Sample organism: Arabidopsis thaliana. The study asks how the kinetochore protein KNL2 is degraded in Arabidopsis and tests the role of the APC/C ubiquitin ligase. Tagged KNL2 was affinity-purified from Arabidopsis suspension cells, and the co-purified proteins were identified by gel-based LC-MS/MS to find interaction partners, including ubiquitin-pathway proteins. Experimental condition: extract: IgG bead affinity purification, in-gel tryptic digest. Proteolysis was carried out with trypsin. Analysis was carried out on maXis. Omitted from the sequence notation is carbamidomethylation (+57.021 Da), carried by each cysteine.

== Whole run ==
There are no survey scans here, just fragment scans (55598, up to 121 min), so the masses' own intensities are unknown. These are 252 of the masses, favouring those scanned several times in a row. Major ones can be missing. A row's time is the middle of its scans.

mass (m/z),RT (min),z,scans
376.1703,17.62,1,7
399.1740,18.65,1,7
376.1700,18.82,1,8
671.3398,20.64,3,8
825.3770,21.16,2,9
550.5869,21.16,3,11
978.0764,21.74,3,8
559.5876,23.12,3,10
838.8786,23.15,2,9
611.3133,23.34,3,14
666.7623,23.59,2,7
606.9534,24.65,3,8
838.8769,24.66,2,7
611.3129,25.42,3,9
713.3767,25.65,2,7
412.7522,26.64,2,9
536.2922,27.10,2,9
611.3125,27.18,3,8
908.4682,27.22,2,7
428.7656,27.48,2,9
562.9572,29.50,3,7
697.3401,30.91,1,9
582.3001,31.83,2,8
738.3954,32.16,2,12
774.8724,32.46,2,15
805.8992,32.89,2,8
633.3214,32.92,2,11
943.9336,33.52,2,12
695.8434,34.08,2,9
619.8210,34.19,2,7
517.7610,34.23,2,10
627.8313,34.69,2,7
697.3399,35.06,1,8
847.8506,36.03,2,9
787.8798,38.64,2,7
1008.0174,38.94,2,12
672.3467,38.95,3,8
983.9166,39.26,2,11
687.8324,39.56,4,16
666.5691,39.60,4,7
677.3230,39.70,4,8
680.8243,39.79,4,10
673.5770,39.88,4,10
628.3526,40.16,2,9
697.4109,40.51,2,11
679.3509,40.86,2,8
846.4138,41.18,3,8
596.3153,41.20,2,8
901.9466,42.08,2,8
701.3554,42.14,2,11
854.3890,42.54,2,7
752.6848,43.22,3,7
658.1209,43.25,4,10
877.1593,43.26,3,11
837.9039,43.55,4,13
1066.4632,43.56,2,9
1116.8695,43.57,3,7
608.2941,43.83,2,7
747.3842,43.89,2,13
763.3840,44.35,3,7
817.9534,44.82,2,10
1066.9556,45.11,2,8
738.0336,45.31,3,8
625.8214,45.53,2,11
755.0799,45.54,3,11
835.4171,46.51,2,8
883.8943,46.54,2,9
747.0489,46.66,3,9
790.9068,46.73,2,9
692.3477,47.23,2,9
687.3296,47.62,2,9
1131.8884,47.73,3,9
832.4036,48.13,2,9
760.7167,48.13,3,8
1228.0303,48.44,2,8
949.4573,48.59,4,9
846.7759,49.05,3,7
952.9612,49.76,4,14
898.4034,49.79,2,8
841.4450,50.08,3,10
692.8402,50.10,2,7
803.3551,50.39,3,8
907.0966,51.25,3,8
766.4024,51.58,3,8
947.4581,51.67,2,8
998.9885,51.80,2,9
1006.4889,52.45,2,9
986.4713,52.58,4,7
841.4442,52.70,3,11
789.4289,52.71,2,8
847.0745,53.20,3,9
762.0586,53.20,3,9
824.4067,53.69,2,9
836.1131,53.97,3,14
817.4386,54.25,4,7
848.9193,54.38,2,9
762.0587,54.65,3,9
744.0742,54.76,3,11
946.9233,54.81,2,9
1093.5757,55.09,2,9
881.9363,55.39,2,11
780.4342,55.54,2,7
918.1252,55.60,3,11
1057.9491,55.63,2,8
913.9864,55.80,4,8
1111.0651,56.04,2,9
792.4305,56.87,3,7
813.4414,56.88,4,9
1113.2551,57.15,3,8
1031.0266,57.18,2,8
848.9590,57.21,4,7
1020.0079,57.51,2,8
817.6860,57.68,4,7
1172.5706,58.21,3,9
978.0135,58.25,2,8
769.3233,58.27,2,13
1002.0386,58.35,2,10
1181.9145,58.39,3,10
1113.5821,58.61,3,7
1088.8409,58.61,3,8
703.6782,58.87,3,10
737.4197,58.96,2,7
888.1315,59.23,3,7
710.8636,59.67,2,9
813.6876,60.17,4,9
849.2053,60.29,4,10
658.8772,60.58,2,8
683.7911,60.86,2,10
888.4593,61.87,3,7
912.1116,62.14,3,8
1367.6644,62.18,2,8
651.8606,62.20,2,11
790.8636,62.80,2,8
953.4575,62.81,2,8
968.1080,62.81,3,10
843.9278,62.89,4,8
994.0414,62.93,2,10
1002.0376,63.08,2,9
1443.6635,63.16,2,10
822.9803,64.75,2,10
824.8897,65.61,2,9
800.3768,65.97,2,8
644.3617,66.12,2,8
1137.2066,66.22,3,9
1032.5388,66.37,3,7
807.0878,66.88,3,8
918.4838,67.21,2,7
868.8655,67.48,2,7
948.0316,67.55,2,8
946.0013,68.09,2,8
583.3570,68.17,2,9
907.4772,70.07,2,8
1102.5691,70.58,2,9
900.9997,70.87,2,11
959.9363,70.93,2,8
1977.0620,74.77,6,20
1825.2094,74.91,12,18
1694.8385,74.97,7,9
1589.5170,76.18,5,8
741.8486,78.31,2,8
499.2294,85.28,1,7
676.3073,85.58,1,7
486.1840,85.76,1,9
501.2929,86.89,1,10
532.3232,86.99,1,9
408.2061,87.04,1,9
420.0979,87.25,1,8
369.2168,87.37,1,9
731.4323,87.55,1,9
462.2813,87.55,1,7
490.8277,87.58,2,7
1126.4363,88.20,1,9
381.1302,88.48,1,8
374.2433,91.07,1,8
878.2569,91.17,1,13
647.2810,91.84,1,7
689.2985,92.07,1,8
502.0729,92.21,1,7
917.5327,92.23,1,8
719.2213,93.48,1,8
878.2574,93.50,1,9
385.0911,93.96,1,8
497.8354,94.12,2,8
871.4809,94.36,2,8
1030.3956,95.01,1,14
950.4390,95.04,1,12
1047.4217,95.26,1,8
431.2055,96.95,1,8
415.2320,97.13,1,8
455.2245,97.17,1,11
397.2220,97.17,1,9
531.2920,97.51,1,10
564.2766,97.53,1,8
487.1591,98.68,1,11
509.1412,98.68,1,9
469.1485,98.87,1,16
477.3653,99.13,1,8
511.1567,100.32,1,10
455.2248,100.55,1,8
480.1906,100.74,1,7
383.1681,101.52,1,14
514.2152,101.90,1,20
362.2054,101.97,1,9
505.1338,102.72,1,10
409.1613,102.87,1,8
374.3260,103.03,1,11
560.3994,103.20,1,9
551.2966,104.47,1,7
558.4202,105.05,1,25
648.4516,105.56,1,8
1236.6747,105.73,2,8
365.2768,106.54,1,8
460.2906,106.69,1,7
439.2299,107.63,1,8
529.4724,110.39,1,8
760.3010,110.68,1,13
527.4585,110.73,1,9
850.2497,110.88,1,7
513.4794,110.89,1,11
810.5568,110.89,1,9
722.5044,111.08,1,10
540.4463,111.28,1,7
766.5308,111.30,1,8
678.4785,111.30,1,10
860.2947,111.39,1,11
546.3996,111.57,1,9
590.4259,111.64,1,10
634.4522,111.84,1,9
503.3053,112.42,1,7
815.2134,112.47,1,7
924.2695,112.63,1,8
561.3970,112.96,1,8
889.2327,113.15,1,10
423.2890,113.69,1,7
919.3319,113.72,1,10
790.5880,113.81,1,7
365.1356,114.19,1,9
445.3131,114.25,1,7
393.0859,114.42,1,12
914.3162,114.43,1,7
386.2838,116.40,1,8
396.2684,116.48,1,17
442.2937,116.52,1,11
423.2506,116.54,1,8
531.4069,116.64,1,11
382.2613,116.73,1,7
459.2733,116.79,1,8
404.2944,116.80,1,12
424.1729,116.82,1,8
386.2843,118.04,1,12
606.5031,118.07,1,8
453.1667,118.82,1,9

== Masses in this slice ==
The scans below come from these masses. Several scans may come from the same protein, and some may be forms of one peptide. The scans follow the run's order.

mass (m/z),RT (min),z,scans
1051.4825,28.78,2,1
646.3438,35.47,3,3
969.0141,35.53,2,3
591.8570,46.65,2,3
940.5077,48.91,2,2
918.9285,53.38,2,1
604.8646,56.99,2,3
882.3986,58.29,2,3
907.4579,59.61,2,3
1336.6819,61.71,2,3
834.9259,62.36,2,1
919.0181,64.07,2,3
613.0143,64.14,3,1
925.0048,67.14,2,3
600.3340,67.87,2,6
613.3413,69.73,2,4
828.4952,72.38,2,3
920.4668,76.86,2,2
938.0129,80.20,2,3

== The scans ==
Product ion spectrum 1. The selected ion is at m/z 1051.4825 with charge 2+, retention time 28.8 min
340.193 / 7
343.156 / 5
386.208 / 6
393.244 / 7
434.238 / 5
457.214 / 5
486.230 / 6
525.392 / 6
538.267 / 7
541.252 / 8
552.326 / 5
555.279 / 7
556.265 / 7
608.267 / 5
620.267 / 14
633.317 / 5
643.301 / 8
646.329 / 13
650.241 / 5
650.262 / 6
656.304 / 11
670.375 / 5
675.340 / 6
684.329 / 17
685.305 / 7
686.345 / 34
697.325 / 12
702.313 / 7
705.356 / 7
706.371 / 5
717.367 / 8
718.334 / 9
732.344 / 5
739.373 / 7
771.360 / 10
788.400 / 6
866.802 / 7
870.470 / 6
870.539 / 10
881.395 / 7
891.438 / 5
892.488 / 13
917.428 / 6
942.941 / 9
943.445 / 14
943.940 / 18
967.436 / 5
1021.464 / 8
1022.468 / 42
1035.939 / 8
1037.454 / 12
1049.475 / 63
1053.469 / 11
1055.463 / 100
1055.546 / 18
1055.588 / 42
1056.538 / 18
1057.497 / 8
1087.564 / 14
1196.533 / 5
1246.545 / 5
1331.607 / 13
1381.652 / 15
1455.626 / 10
Candidate peptides:
  SGAPVGSSQPM[Oxidation]DPSAAPYNPR - strong, 90%
Source protein: DEAD-box ATP-dependent RNA helicase 30 (RH30, Q8W4R3)
Peak annotations:
y3	386.208
b7-18	538.267
b7	556.265
b8	643.301
y5	646.329
y6	717.367
b9	771.360
y7	788.400
y18^2	943.940
y12	1331.607

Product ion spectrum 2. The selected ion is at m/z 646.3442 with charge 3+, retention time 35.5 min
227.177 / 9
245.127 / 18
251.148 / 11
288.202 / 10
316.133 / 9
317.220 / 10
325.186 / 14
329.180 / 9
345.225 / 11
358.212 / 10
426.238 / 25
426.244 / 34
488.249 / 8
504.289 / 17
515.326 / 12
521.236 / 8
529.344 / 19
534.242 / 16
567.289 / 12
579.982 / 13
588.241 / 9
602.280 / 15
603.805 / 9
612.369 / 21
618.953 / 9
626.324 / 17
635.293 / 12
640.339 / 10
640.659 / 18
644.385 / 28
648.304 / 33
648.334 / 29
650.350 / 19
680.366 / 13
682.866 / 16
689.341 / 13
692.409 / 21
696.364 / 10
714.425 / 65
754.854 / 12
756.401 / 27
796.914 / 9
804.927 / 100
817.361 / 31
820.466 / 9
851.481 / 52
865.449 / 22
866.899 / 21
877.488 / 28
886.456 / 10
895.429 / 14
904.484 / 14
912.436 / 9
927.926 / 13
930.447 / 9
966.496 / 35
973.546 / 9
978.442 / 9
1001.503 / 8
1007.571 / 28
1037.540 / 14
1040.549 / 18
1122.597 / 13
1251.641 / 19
Candidate peptides:
  EAKPFIEDGVHAQNLIR - very strong, 99%
Source protein: T-complex protein 1 subunit eta (CCT7, Q9SF16)
Peak annotations:
PF internal	245.127
y2	288.202
b3	329.180
PFI internal	358.212
b4	426.238
y7^2	426.244
y9^2	504.289
y4	515.326
PFIED internal	602.280
y11^2	626.324
parent-18^3	640.339
y12^2	682.866
y6	714.425
y13^2	756.401
y14^2	804.927
y7	851.481
y16^2	904.484
b8-18	912.436
b8	930.447
y9	1007.571
y10	1122.597
y11	1251.641

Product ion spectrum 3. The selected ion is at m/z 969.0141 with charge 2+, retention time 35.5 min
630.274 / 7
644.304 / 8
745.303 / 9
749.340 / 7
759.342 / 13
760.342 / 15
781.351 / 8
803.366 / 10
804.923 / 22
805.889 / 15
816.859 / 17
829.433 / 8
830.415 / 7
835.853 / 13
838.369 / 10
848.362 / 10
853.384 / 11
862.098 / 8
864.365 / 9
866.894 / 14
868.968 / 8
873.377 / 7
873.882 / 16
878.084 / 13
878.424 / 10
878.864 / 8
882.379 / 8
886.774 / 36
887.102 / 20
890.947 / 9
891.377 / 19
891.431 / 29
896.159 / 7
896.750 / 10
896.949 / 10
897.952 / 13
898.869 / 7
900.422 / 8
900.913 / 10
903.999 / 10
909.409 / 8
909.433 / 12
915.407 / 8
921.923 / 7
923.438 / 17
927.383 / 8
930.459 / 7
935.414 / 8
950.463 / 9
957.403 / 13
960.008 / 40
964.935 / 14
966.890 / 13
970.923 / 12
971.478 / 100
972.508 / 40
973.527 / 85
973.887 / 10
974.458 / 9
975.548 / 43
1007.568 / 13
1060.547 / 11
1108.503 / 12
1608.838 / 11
The same neutral mass as scan 2, in a different charge state and at about the same time. Recurring here: that scan's b8, y9 and y14^2.
Candidate peptides:
  EAKPFIEDGVHAQNLIR - weak, 60%
Source protein: T-complex protein 1 subunit eta (CCT7, Q9SF16), if the peptide is right
Peak annotations:
y14^2	804.923
y15^2	868.968
b8	930.459
parent-18^2	960.008
y9	1007.568
y14	1608.838

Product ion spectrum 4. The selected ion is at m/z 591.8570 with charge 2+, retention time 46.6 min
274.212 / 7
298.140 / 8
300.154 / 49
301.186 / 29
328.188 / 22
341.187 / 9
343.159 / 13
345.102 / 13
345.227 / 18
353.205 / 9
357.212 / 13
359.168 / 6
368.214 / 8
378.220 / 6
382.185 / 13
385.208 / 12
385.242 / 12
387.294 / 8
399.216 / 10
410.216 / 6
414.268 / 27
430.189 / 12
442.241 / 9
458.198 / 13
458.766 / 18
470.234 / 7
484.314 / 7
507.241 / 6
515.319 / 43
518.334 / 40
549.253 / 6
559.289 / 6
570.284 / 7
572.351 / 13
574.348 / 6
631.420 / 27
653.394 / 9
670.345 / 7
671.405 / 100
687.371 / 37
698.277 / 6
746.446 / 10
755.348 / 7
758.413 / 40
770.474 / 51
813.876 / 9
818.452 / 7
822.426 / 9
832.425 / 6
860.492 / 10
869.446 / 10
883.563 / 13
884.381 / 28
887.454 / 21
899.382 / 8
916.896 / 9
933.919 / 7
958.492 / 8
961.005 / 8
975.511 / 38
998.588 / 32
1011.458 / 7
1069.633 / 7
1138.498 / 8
Candidate peptides:
  LADLVGVTLGPK - very strong, 99%
Source protein: Chaperonin 60 subunit beta 2, chloroplastic (CPN60B2, Q9LJE4) (or a close relative)
Peak annotations:
b3	300.154
y3	301.186
DLV internal	328.188
VGVT internal	357.212
DLVG internal	385.208
y4	414.268
y5	515.319
y7-18	653.394
y7	671.405
y8	770.474
y9	883.563
y10	998.588
y11	1069.633

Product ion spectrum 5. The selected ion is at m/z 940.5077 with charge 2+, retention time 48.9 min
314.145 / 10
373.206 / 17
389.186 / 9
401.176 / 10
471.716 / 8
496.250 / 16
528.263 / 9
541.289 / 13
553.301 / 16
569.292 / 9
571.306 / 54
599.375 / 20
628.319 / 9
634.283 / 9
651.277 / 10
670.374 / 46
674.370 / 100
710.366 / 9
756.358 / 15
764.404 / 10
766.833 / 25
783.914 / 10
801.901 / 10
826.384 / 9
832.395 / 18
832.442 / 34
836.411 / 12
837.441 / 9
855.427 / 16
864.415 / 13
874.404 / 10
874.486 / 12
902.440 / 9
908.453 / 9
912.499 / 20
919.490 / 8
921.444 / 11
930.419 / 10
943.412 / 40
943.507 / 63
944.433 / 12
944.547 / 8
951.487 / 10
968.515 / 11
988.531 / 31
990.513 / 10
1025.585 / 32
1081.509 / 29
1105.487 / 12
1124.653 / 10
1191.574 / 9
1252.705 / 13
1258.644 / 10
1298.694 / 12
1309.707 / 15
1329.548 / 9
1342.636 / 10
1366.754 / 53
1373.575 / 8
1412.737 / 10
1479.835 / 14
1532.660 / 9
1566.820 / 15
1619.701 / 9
Candidate peptides:
  ANQSINQVIEIVPTPEK - very strong, 99%
Source protein: DEAD-box ATP-dependent RNA helicase 30 (RH30, Q8W4R3)
Peak annotations:
b3	314.145
y3	373.206
b4	401.176
b5-18	496.250
y5-18	553.301
y5	571.306
y6	670.374
b7	756.358
b8	855.427
y8	912.499
b9-17	951.487
b9	968.515
y9	1025.585
y10	1124.653
y11	1252.705
b12	1309.707
y12	1366.754
y13	1479.835

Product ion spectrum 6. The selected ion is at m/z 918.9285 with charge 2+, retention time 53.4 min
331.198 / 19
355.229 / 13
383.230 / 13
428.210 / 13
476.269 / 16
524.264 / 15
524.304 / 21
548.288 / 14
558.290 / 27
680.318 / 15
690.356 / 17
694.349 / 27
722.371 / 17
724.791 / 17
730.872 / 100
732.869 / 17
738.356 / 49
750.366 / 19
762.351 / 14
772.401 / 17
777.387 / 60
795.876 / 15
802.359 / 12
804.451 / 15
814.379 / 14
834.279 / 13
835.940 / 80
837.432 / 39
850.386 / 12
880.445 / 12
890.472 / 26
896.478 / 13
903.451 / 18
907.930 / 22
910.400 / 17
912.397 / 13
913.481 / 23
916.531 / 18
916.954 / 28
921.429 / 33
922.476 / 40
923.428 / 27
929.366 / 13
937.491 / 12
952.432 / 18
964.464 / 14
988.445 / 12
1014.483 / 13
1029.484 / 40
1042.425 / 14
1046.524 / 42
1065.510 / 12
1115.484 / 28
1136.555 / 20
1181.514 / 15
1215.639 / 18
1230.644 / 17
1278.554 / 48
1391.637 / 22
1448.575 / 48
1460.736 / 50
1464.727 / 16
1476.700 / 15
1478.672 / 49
Candidate peptides:
  STGISLYYEMTDESLK - strong, 90%
Source protein: Elongation factor 2 (LOS1, Q9ASR1)
Peak annotations:
b5-18	428.210
y4	476.269
b7	722.371
y8	952.432
b9	1014.483
y9	1115.484
y10	1278.554
y11	1391.637
y12	1478.672

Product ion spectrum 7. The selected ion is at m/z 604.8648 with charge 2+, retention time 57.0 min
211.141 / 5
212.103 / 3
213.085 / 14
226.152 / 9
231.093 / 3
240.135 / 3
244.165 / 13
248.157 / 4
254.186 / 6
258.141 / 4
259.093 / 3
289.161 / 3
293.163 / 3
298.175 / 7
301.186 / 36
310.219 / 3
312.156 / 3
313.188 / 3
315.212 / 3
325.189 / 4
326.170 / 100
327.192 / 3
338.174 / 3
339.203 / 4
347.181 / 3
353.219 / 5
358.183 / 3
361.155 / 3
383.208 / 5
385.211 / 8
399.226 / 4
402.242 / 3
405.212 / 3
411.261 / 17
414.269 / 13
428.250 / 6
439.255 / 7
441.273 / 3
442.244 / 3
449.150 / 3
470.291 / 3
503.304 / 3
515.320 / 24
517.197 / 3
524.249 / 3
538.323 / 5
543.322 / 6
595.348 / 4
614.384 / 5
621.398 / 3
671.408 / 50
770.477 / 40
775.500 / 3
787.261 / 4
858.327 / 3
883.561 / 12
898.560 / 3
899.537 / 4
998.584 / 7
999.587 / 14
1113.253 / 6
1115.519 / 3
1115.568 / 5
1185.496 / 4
Against scan 4, this peptide measures about 26.02 Da heavier. The peaks in common include that scan's y3, y4, y5, y7, y8, y9 and y10. Shifted by that mass: scan 4's b3 to 326.170.
Candidate peptides:
  [Delta:H(2)C(2)]-LADLVGVTLGPK - strong, 90%
Source protein: Chaperonin 60 subunit beta 2, chloroplastic (CPN60B2, Q9LJE4) (or a close relative)
Peak annotations:
b2	211.141
y2-18	226.152
y2	244.165
a3	298.175
y3	301.186
b3	326.170
ADLV internal	399.226
a4	411.261
y4	414.269
b4	439.255
y5	515.320
b5	538.323
b6	595.348
y6	614.384
y7	671.408
y8	770.477
y9	883.561
y10	998.584

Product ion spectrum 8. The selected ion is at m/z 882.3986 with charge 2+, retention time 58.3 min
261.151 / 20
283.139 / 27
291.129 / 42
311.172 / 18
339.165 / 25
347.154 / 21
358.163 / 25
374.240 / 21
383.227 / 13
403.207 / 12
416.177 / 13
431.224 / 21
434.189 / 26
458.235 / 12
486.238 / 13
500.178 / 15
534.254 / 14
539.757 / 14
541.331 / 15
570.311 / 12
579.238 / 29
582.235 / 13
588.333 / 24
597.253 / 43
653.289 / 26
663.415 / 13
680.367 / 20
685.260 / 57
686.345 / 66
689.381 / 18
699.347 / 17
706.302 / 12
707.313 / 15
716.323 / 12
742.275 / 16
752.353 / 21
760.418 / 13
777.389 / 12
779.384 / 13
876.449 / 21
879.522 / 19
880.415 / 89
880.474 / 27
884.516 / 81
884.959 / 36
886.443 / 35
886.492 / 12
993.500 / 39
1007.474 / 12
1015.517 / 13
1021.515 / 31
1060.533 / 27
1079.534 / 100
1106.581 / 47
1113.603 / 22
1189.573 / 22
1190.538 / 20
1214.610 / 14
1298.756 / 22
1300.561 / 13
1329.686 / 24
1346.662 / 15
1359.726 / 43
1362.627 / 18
Candidate peptides:
  [Gln->pyro-Glu]-QLCDNAGFDATDVLNK - very strong, 99%
Source protein: T-complex protein 1 subunit eta (CCT7, Q9SF16)
Peak annotations:
y3	374.240
b4	500.178
y5	588.333
b6	685.260
y6	689.381
b7	742.275
y7	760.418
y10	1079.534
y13-17	1362.627

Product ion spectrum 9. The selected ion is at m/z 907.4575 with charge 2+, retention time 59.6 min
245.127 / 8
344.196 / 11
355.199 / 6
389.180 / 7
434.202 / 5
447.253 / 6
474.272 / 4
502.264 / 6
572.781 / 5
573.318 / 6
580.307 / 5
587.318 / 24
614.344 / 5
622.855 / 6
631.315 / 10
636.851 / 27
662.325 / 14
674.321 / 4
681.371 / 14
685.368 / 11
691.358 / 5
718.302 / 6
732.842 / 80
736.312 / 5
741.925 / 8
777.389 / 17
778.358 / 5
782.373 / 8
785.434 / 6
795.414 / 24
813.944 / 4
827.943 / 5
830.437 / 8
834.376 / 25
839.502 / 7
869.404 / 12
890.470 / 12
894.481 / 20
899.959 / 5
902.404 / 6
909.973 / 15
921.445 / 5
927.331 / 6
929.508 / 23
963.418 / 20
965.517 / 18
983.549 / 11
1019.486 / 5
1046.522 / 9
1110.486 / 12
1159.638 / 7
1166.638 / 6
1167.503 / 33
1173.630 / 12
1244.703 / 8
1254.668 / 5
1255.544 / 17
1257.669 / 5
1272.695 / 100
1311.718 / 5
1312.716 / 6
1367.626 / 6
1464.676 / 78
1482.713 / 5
Candidate peptides:
  IFADDSSLAVNPFYVR - strong, 90%
Source protein: Nicalin (At3g44330, A0A654FDL4)
Peak annotations:
y5	681.371
b7-18	718.302
b7	736.312
y14^2	777.389
y6	795.414
y7	894.481
y8	965.517
y13	1482.713

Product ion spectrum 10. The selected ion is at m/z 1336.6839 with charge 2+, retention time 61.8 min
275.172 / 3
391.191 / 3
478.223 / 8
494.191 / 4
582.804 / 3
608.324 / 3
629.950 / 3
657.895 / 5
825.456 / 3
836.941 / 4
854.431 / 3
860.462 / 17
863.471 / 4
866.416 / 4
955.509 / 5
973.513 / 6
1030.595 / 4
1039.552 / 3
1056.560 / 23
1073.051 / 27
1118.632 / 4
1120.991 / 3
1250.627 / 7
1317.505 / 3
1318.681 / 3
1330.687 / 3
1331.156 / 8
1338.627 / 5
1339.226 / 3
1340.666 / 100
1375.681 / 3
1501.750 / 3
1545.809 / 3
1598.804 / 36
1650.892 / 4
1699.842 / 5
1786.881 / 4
Candidate peptides:
  VTAATLSELSTPPELLENAGSLSDTR - very weak, 30%
  VTAATISELSTPPELLENAGSLSDTR - very weak, 30%
These differ only by I and L, which have the same mass.
Source protein: Nicalin (At3g44330, A0A654FDL4), if the peptide is right
Peak annotations for the first candidate:
y3	391.191
y4	478.223
b10-18	955.509
b10	973.513
b11-18	1056.560
y14	1501.750
y15	1598.804
y16	1699.842
y17	1786.881

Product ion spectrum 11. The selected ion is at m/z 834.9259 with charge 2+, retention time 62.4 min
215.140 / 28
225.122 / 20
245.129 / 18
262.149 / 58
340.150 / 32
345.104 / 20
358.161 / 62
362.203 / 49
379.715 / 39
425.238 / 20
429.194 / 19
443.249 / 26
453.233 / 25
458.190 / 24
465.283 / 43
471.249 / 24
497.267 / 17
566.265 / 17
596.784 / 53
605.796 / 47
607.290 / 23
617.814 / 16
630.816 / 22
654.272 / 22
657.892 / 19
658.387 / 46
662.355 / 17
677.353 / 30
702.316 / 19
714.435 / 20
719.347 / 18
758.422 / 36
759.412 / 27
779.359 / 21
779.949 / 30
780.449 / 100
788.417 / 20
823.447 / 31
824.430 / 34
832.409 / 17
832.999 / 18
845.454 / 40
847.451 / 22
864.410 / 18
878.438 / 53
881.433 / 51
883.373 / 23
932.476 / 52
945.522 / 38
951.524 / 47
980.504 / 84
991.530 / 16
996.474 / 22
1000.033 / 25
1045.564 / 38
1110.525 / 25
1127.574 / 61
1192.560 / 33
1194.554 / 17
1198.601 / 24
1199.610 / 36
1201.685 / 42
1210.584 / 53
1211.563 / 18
Candidate peptides:
  ELDIAFVQDYISQK - very strong, 99%
Source protein: Nicalin (At3g44330, A0A654FDL4)
Peak annotations:
a2	215.140
b2-18	225.122
b3-18	340.150
b3	358.161
y3	362.203
a4	443.249
b4-18	453.233
b4	471.249
b7	788.417
y7-17	864.410
y7	881.433
y8	980.504
y9	1127.574
b10	1194.554
y10	1198.601
y10 isotope	1199.610

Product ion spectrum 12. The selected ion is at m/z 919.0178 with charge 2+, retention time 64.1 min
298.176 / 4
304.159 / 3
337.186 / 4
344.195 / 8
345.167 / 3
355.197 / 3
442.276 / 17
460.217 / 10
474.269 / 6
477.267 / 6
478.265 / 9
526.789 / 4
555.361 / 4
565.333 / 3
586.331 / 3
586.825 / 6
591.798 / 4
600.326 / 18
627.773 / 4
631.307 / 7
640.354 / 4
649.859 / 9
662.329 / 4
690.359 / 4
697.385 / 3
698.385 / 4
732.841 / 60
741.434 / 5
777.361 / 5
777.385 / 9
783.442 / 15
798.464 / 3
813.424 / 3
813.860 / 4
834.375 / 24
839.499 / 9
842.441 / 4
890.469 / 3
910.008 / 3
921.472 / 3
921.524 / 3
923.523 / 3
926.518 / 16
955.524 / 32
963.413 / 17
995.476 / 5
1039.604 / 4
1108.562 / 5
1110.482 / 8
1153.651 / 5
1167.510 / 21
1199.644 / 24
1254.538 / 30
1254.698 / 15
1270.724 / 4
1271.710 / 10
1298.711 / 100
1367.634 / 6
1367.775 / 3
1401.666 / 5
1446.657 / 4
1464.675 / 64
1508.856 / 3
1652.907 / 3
Candidate peptides:
  IASPTITNIQGWLPGLR - strong, 90%
Source protein: Nicalin (At3g44330, A0A654FDL4)
Peak annotations:
y4	442.276
y5	555.361
b6-18	565.333
y6	741.434
y14^2	783.442
y7	798.464
parent-18^2	910.008
y8	926.518
y9	1039.604
y10	1153.651
y11	1254.698
y12	1367.775
y15	1652.907

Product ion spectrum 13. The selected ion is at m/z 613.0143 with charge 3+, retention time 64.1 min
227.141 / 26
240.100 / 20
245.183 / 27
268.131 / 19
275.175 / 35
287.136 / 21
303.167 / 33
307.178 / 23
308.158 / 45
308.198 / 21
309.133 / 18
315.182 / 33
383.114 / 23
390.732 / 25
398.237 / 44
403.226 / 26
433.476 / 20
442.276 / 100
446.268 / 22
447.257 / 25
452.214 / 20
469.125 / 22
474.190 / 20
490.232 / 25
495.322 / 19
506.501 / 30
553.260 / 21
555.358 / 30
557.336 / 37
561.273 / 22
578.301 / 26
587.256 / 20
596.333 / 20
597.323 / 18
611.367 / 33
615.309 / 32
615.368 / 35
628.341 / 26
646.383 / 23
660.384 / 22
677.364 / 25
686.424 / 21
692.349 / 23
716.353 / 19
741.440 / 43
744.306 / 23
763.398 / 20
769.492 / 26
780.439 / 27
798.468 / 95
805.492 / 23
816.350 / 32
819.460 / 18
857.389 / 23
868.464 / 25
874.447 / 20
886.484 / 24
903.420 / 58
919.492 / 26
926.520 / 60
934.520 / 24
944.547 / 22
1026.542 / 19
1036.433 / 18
The same neutral mass as scan 12, at another charge and at about the same time. Recurring here: scan 12's y4, y5, y6, y7 and y8.
Candidate peptides:
  IASPTITNIQGWLPGLR - strong, 90%
Source protein: Nicalin (At3g44330, A0A654FDL4)
Peak annotations:
y4	442.276
y5	555.358
y6	741.440
y7	798.468
y8	926.520

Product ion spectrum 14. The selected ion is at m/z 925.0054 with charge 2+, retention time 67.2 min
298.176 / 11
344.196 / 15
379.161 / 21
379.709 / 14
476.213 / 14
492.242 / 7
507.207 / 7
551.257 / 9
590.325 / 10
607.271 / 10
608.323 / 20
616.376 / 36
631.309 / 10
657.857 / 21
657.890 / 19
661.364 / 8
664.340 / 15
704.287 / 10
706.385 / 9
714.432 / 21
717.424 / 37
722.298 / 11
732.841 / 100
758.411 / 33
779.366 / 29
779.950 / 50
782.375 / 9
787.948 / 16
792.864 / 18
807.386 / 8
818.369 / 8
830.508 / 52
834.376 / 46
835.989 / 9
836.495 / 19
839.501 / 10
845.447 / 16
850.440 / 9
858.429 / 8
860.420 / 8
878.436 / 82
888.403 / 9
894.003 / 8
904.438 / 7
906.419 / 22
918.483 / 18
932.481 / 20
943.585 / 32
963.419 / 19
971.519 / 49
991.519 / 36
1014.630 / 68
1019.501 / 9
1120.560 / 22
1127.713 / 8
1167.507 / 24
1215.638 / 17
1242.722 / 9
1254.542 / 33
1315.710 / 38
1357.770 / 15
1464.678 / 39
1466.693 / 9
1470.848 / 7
Candidate peptides:
  SQYLDDIAILTGATVIR - very strong, 99%
Source protein: Chaperonin 60 subunit beta 2, chloroplastic (CPN60B2, Q9LJE4) (or a close relative)
Peak annotations:
b3	379.161
b4	492.242
YLDD internal	507.207
b5	607.271
y6	616.376
b6-18	704.287
y7	717.424
b6	722.298
y8	830.508
b8-18	888.403
b8	906.419
y9	943.585
y10	1014.630
b9	1019.501
y11	1127.713
y13	1357.770
y14	1470.848

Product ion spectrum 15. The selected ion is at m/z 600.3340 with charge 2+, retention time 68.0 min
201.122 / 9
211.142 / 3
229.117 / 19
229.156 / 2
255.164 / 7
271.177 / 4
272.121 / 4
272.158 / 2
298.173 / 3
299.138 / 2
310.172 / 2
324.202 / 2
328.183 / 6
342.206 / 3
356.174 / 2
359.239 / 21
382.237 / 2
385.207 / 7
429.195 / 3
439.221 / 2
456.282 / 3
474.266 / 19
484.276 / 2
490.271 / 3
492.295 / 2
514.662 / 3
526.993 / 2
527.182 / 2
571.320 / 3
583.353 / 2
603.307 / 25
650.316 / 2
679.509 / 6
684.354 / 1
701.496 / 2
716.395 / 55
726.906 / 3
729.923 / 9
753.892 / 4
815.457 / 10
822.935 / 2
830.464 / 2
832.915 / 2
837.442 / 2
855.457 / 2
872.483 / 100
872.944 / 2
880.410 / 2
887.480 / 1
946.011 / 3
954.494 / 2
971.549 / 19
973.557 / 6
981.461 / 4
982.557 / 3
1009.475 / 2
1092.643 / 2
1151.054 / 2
Candidate peptides:
  DLVGVLEDAIR - very strong, 99%
Source protein: Chaperonin 60 subunit beta 2, chloroplastic (CPN60B2, Q9LJE4) (or a close relative)
Peak annotations:
a2	201.122
b2	229.117
y2-17	271.177
b3-18	310.172
b3	328.183
y3	359.239
b4	385.207
LEDA internal	429.195
a5	456.282
y4	474.266
b5	484.276
y5	603.307
y6	716.395
y7	815.457
y8-17	855.457
y8	872.483
y9	971.549

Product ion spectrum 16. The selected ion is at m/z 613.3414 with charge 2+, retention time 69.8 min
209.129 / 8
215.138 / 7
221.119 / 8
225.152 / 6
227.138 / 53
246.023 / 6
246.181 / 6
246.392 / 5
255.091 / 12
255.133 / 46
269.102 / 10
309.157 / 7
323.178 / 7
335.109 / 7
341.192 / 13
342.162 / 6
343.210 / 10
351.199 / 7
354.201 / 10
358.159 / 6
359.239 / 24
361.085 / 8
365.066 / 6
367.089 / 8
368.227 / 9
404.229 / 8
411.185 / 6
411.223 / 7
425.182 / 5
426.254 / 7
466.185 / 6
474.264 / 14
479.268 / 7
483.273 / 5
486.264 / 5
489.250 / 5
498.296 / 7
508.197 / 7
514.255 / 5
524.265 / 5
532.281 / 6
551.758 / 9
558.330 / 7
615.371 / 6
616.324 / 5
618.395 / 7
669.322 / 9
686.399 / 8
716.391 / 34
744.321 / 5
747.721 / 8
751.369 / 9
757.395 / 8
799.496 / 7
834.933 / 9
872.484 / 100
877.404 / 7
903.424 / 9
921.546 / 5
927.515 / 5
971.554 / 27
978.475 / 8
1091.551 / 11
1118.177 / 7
Relative to scan 15, this peptide measures about 26.01 Da heavier. Shared peaks include that scan's y3, y4, y6, y8 and y9. Shifted by that mass: scan 15's b2 to 255.133, b3 to 354.201, b4 to 411.223.
Candidate peptides:
  [Delta:H(2)C(2)]-DLVGVLEDAIR - strong, 85%
Source protein: Chaperonin 60 subunit beta 2, chloroplastic (CPN60B2, Q9LJE4) (or a close relative)
Peak annotations:
a2	227.138
b2	255.133
b3	354.201
LED internal	358.159
y3	359.239
b4	411.223
y4	474.264
y6	716.391
y8	872.484
y9	971.554

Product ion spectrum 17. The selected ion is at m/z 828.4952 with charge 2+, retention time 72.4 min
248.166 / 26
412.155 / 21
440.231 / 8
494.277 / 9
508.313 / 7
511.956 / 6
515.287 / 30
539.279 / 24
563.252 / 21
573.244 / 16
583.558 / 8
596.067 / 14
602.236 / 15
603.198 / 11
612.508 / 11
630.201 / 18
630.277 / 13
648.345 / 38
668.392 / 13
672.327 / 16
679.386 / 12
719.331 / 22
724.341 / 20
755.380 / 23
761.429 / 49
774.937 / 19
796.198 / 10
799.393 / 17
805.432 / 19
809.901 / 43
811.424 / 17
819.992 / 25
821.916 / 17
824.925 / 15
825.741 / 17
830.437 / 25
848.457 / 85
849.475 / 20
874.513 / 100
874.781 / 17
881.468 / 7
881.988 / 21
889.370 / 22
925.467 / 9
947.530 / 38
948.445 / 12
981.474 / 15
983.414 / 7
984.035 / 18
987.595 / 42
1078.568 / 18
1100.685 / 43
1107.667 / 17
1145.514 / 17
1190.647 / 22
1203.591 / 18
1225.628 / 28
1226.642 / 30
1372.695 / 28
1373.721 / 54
Candidate peptides:
  QSLGGLLILLPQTFR - strong, 90%
Source protein: Nicalin (At3g44330, A0A654FDL4)
Peak annotations:
b6-17	539.279
y5	648.345
y6	761.429
y7	874.513
y8	987.595
y9	1100.685

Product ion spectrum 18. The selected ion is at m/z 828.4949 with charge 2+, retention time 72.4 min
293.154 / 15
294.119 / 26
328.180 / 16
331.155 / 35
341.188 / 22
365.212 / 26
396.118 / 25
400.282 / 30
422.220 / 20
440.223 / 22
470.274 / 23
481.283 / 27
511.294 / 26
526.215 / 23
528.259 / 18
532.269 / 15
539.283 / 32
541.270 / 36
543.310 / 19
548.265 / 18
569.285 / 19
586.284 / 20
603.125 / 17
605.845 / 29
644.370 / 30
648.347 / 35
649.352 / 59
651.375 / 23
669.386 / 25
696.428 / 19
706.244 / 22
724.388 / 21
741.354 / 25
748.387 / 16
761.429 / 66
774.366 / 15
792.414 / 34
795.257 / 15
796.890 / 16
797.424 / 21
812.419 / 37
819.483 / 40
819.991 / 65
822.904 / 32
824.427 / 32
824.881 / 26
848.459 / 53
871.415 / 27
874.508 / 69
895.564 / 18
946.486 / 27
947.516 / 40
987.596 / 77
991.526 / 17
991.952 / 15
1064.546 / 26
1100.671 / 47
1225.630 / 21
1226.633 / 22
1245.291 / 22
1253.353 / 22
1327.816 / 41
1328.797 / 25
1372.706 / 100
The same precursor as scan 17 and at about the same time. Recurring here: that scan's y5, y6, y7, y8 and y9.
Candidate peptides:
  QSLGGLLILLPQTFR - strong, 90%
Source protein: Nicalin (At3g44330, A0A654FDL4)
Peak annotations:
b6-17	539.283
y5	648.347
b7-18	651.375
b7	669.386
y6	761.429
parent-18^2	819.483
parent-17^2	819.991
y7	874.508
b9	895.564
y8	987.596
y9	1100.671
y12	1327.816

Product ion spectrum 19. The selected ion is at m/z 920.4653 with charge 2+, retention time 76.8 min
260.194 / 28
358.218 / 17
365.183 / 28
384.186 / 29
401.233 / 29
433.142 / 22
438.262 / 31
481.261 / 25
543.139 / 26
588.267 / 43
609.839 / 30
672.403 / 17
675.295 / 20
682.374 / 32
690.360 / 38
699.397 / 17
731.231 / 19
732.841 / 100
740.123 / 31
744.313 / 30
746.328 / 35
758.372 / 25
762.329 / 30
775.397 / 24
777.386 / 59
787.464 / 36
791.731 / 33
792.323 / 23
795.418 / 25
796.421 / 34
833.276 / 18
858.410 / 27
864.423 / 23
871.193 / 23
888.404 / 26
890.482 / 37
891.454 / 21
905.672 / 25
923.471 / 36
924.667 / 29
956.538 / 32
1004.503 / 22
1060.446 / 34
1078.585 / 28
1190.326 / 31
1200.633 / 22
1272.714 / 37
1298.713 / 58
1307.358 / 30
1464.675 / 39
Candidate peptides:
  [Delta:H(2)C(2)]-IFADDSSLAVNPFYVR - weak, 40%
Source protein: Nicalin (At3g44330, A0A654FDL4), if the peptide is right
Peak annotations:
b3	358.218
b5	588.267
b6	675.295
b7-18	744.313
b7	762.329
y14^2	777.386
y6	795.418
y9	1078.585

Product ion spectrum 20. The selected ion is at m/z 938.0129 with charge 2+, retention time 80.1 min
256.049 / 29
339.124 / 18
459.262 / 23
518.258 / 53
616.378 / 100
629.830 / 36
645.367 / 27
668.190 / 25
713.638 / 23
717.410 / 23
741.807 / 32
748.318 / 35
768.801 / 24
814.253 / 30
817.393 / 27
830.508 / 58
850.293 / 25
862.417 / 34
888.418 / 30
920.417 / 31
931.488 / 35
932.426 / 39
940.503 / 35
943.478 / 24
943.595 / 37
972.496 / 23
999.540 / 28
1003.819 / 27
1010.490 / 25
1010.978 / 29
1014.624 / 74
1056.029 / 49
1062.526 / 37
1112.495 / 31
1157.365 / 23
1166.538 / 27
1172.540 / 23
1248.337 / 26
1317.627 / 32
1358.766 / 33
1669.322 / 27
Candidate peptides:
  [Delta:H(2)C(2)]-SQYLDDIAILTGATVIR - weak, 40%
Source protein: Chaperonin 60 subunit beta 2, chloroplastic (CPN60B2, Q9LJE4) (or a close relative), if the peptide is right
Peak annotations:
b4	518.258
y6	616.378
b6	748.318
y8	830.508
b8	932.426
y9	943.595
y10	1014.624

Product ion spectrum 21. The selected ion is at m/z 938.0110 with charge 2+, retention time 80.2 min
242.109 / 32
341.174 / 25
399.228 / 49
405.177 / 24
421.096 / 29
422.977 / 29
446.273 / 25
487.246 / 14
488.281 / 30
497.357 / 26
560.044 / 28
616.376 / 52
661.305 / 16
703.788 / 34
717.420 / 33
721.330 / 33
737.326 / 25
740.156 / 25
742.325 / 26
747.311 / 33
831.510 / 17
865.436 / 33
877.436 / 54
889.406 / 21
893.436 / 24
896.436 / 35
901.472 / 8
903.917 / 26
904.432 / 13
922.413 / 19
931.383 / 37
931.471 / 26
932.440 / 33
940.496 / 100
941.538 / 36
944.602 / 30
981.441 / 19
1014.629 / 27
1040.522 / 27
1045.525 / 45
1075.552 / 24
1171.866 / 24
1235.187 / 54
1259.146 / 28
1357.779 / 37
Candidate peptides:
  [Delta:H(2)C(2)]-SQYLDDIAILTGATVIR - very weak, 35%
Source protein: Chaperonin 60 subunit beta 2, chloroplastic (CPN60B2, Q9LJE4) (or a close relative), if the peptide is right
Peak annotations:
b3	405.177
y6	616.376
y7	717.420
b8	932.440
y10	1014.629
b9	1045.525
y13	1357.779

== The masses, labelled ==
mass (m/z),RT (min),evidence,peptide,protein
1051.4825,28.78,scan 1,SGAPVGSSQPM[Oxidation]DPSAAPYNPR,RH30
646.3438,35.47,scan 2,EAKPFIEDGVHAQNLIR,CCT7
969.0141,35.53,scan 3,EAKPFIEDGVHAQNLIR (uncertain),"CCT7, if the peptide is right"
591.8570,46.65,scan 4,LADLVGVTLGPK,CPN60B2 (or a close relative)
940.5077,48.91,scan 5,ANQSINQVIEIVPTPEK,RH30
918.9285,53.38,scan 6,STGISLYYEMTDESLK,LOS1
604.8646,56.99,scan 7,[Delta:H(2)C(2)]-LADLVGVTLGPK,CPN60B2 (or a close relative)
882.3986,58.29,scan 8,[Gln->pyro-Glu]-QLCDNAGFDATDVLNK,CCT7
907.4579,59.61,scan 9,IFADDSSLAVNPFYVR,Nicalin (A0A654FDL4)
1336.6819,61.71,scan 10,VTAATLSELSTPPELLENAGSLSDTR (only a guess),"Nicalin (A0A654FDL4), if the peptide is right"
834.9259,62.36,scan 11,ELDIAFVQDYISQK,Nicalin (A0A654FDL4)
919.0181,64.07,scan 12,IASPTITNIQGWLPGLR,Nicalin (A0A654FDL4)
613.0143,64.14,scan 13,IASPTITNIQGWLPGLR,Nicalin (A0A654FDL4)
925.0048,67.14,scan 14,SQYLDDIAILTGATVIR,CPN60B2 (or a close relative)
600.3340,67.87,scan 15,DLVGVLEDAIR,CPN60B2 (or a close relative)
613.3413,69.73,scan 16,[Delta:H(2)C(2)]-DLVGVLEDAIR,CPN60B2 (or a close relative)
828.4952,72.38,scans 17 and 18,QSLGGLLILLPQTFR,Nicalin (A0A654FDL4)
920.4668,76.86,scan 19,[Delta:H(2)C(2)]-IFADDSSLAVNPFYVR (only a guess),"Nicalin (A0A654FDL4), if the peptide is right"
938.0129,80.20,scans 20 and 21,[Delta:H(2)C(2)]-SQYLDDIAILTGATVIR (only a guess),"CPN60B2 (or a close relative), if the peptide is right"

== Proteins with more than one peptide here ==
- Scans 1 and 5: 2 peptides of DEAD-box ATP-dependent RNA helicase 30 (RH30, Q8W4R3). These scans cover residues 18-38 and 380-396 of its 591 residues.
- Scans 2 and 8: 2 peptides of T-complex protein 1 subunit eta (CCT7, Q9SF16). These scans cover residues 110-126 and 451-466 of its 557 residues. Scan 3 may belong here too.
- Scans 4, 7, 14, 15 and 16: 3 peptides of Chaperonin 60 subunit beta 2, chloroplastic (CPN60B2, Q9LJE4). These scans cover residues 74-85, 282-292 and 336-352 of its 596 residues. Each could also come from a close relative. Scans 20 and 21 may belong here too.
- Scans 9, 11, 12, 13, 17 and 18: 4 peptides of Nicalin (At3g44330, A0A654FDL4). These scans cover residues 90-118, 199-215 and 438-453 of its 565 residues. Scans 10 and 19 may belong here too.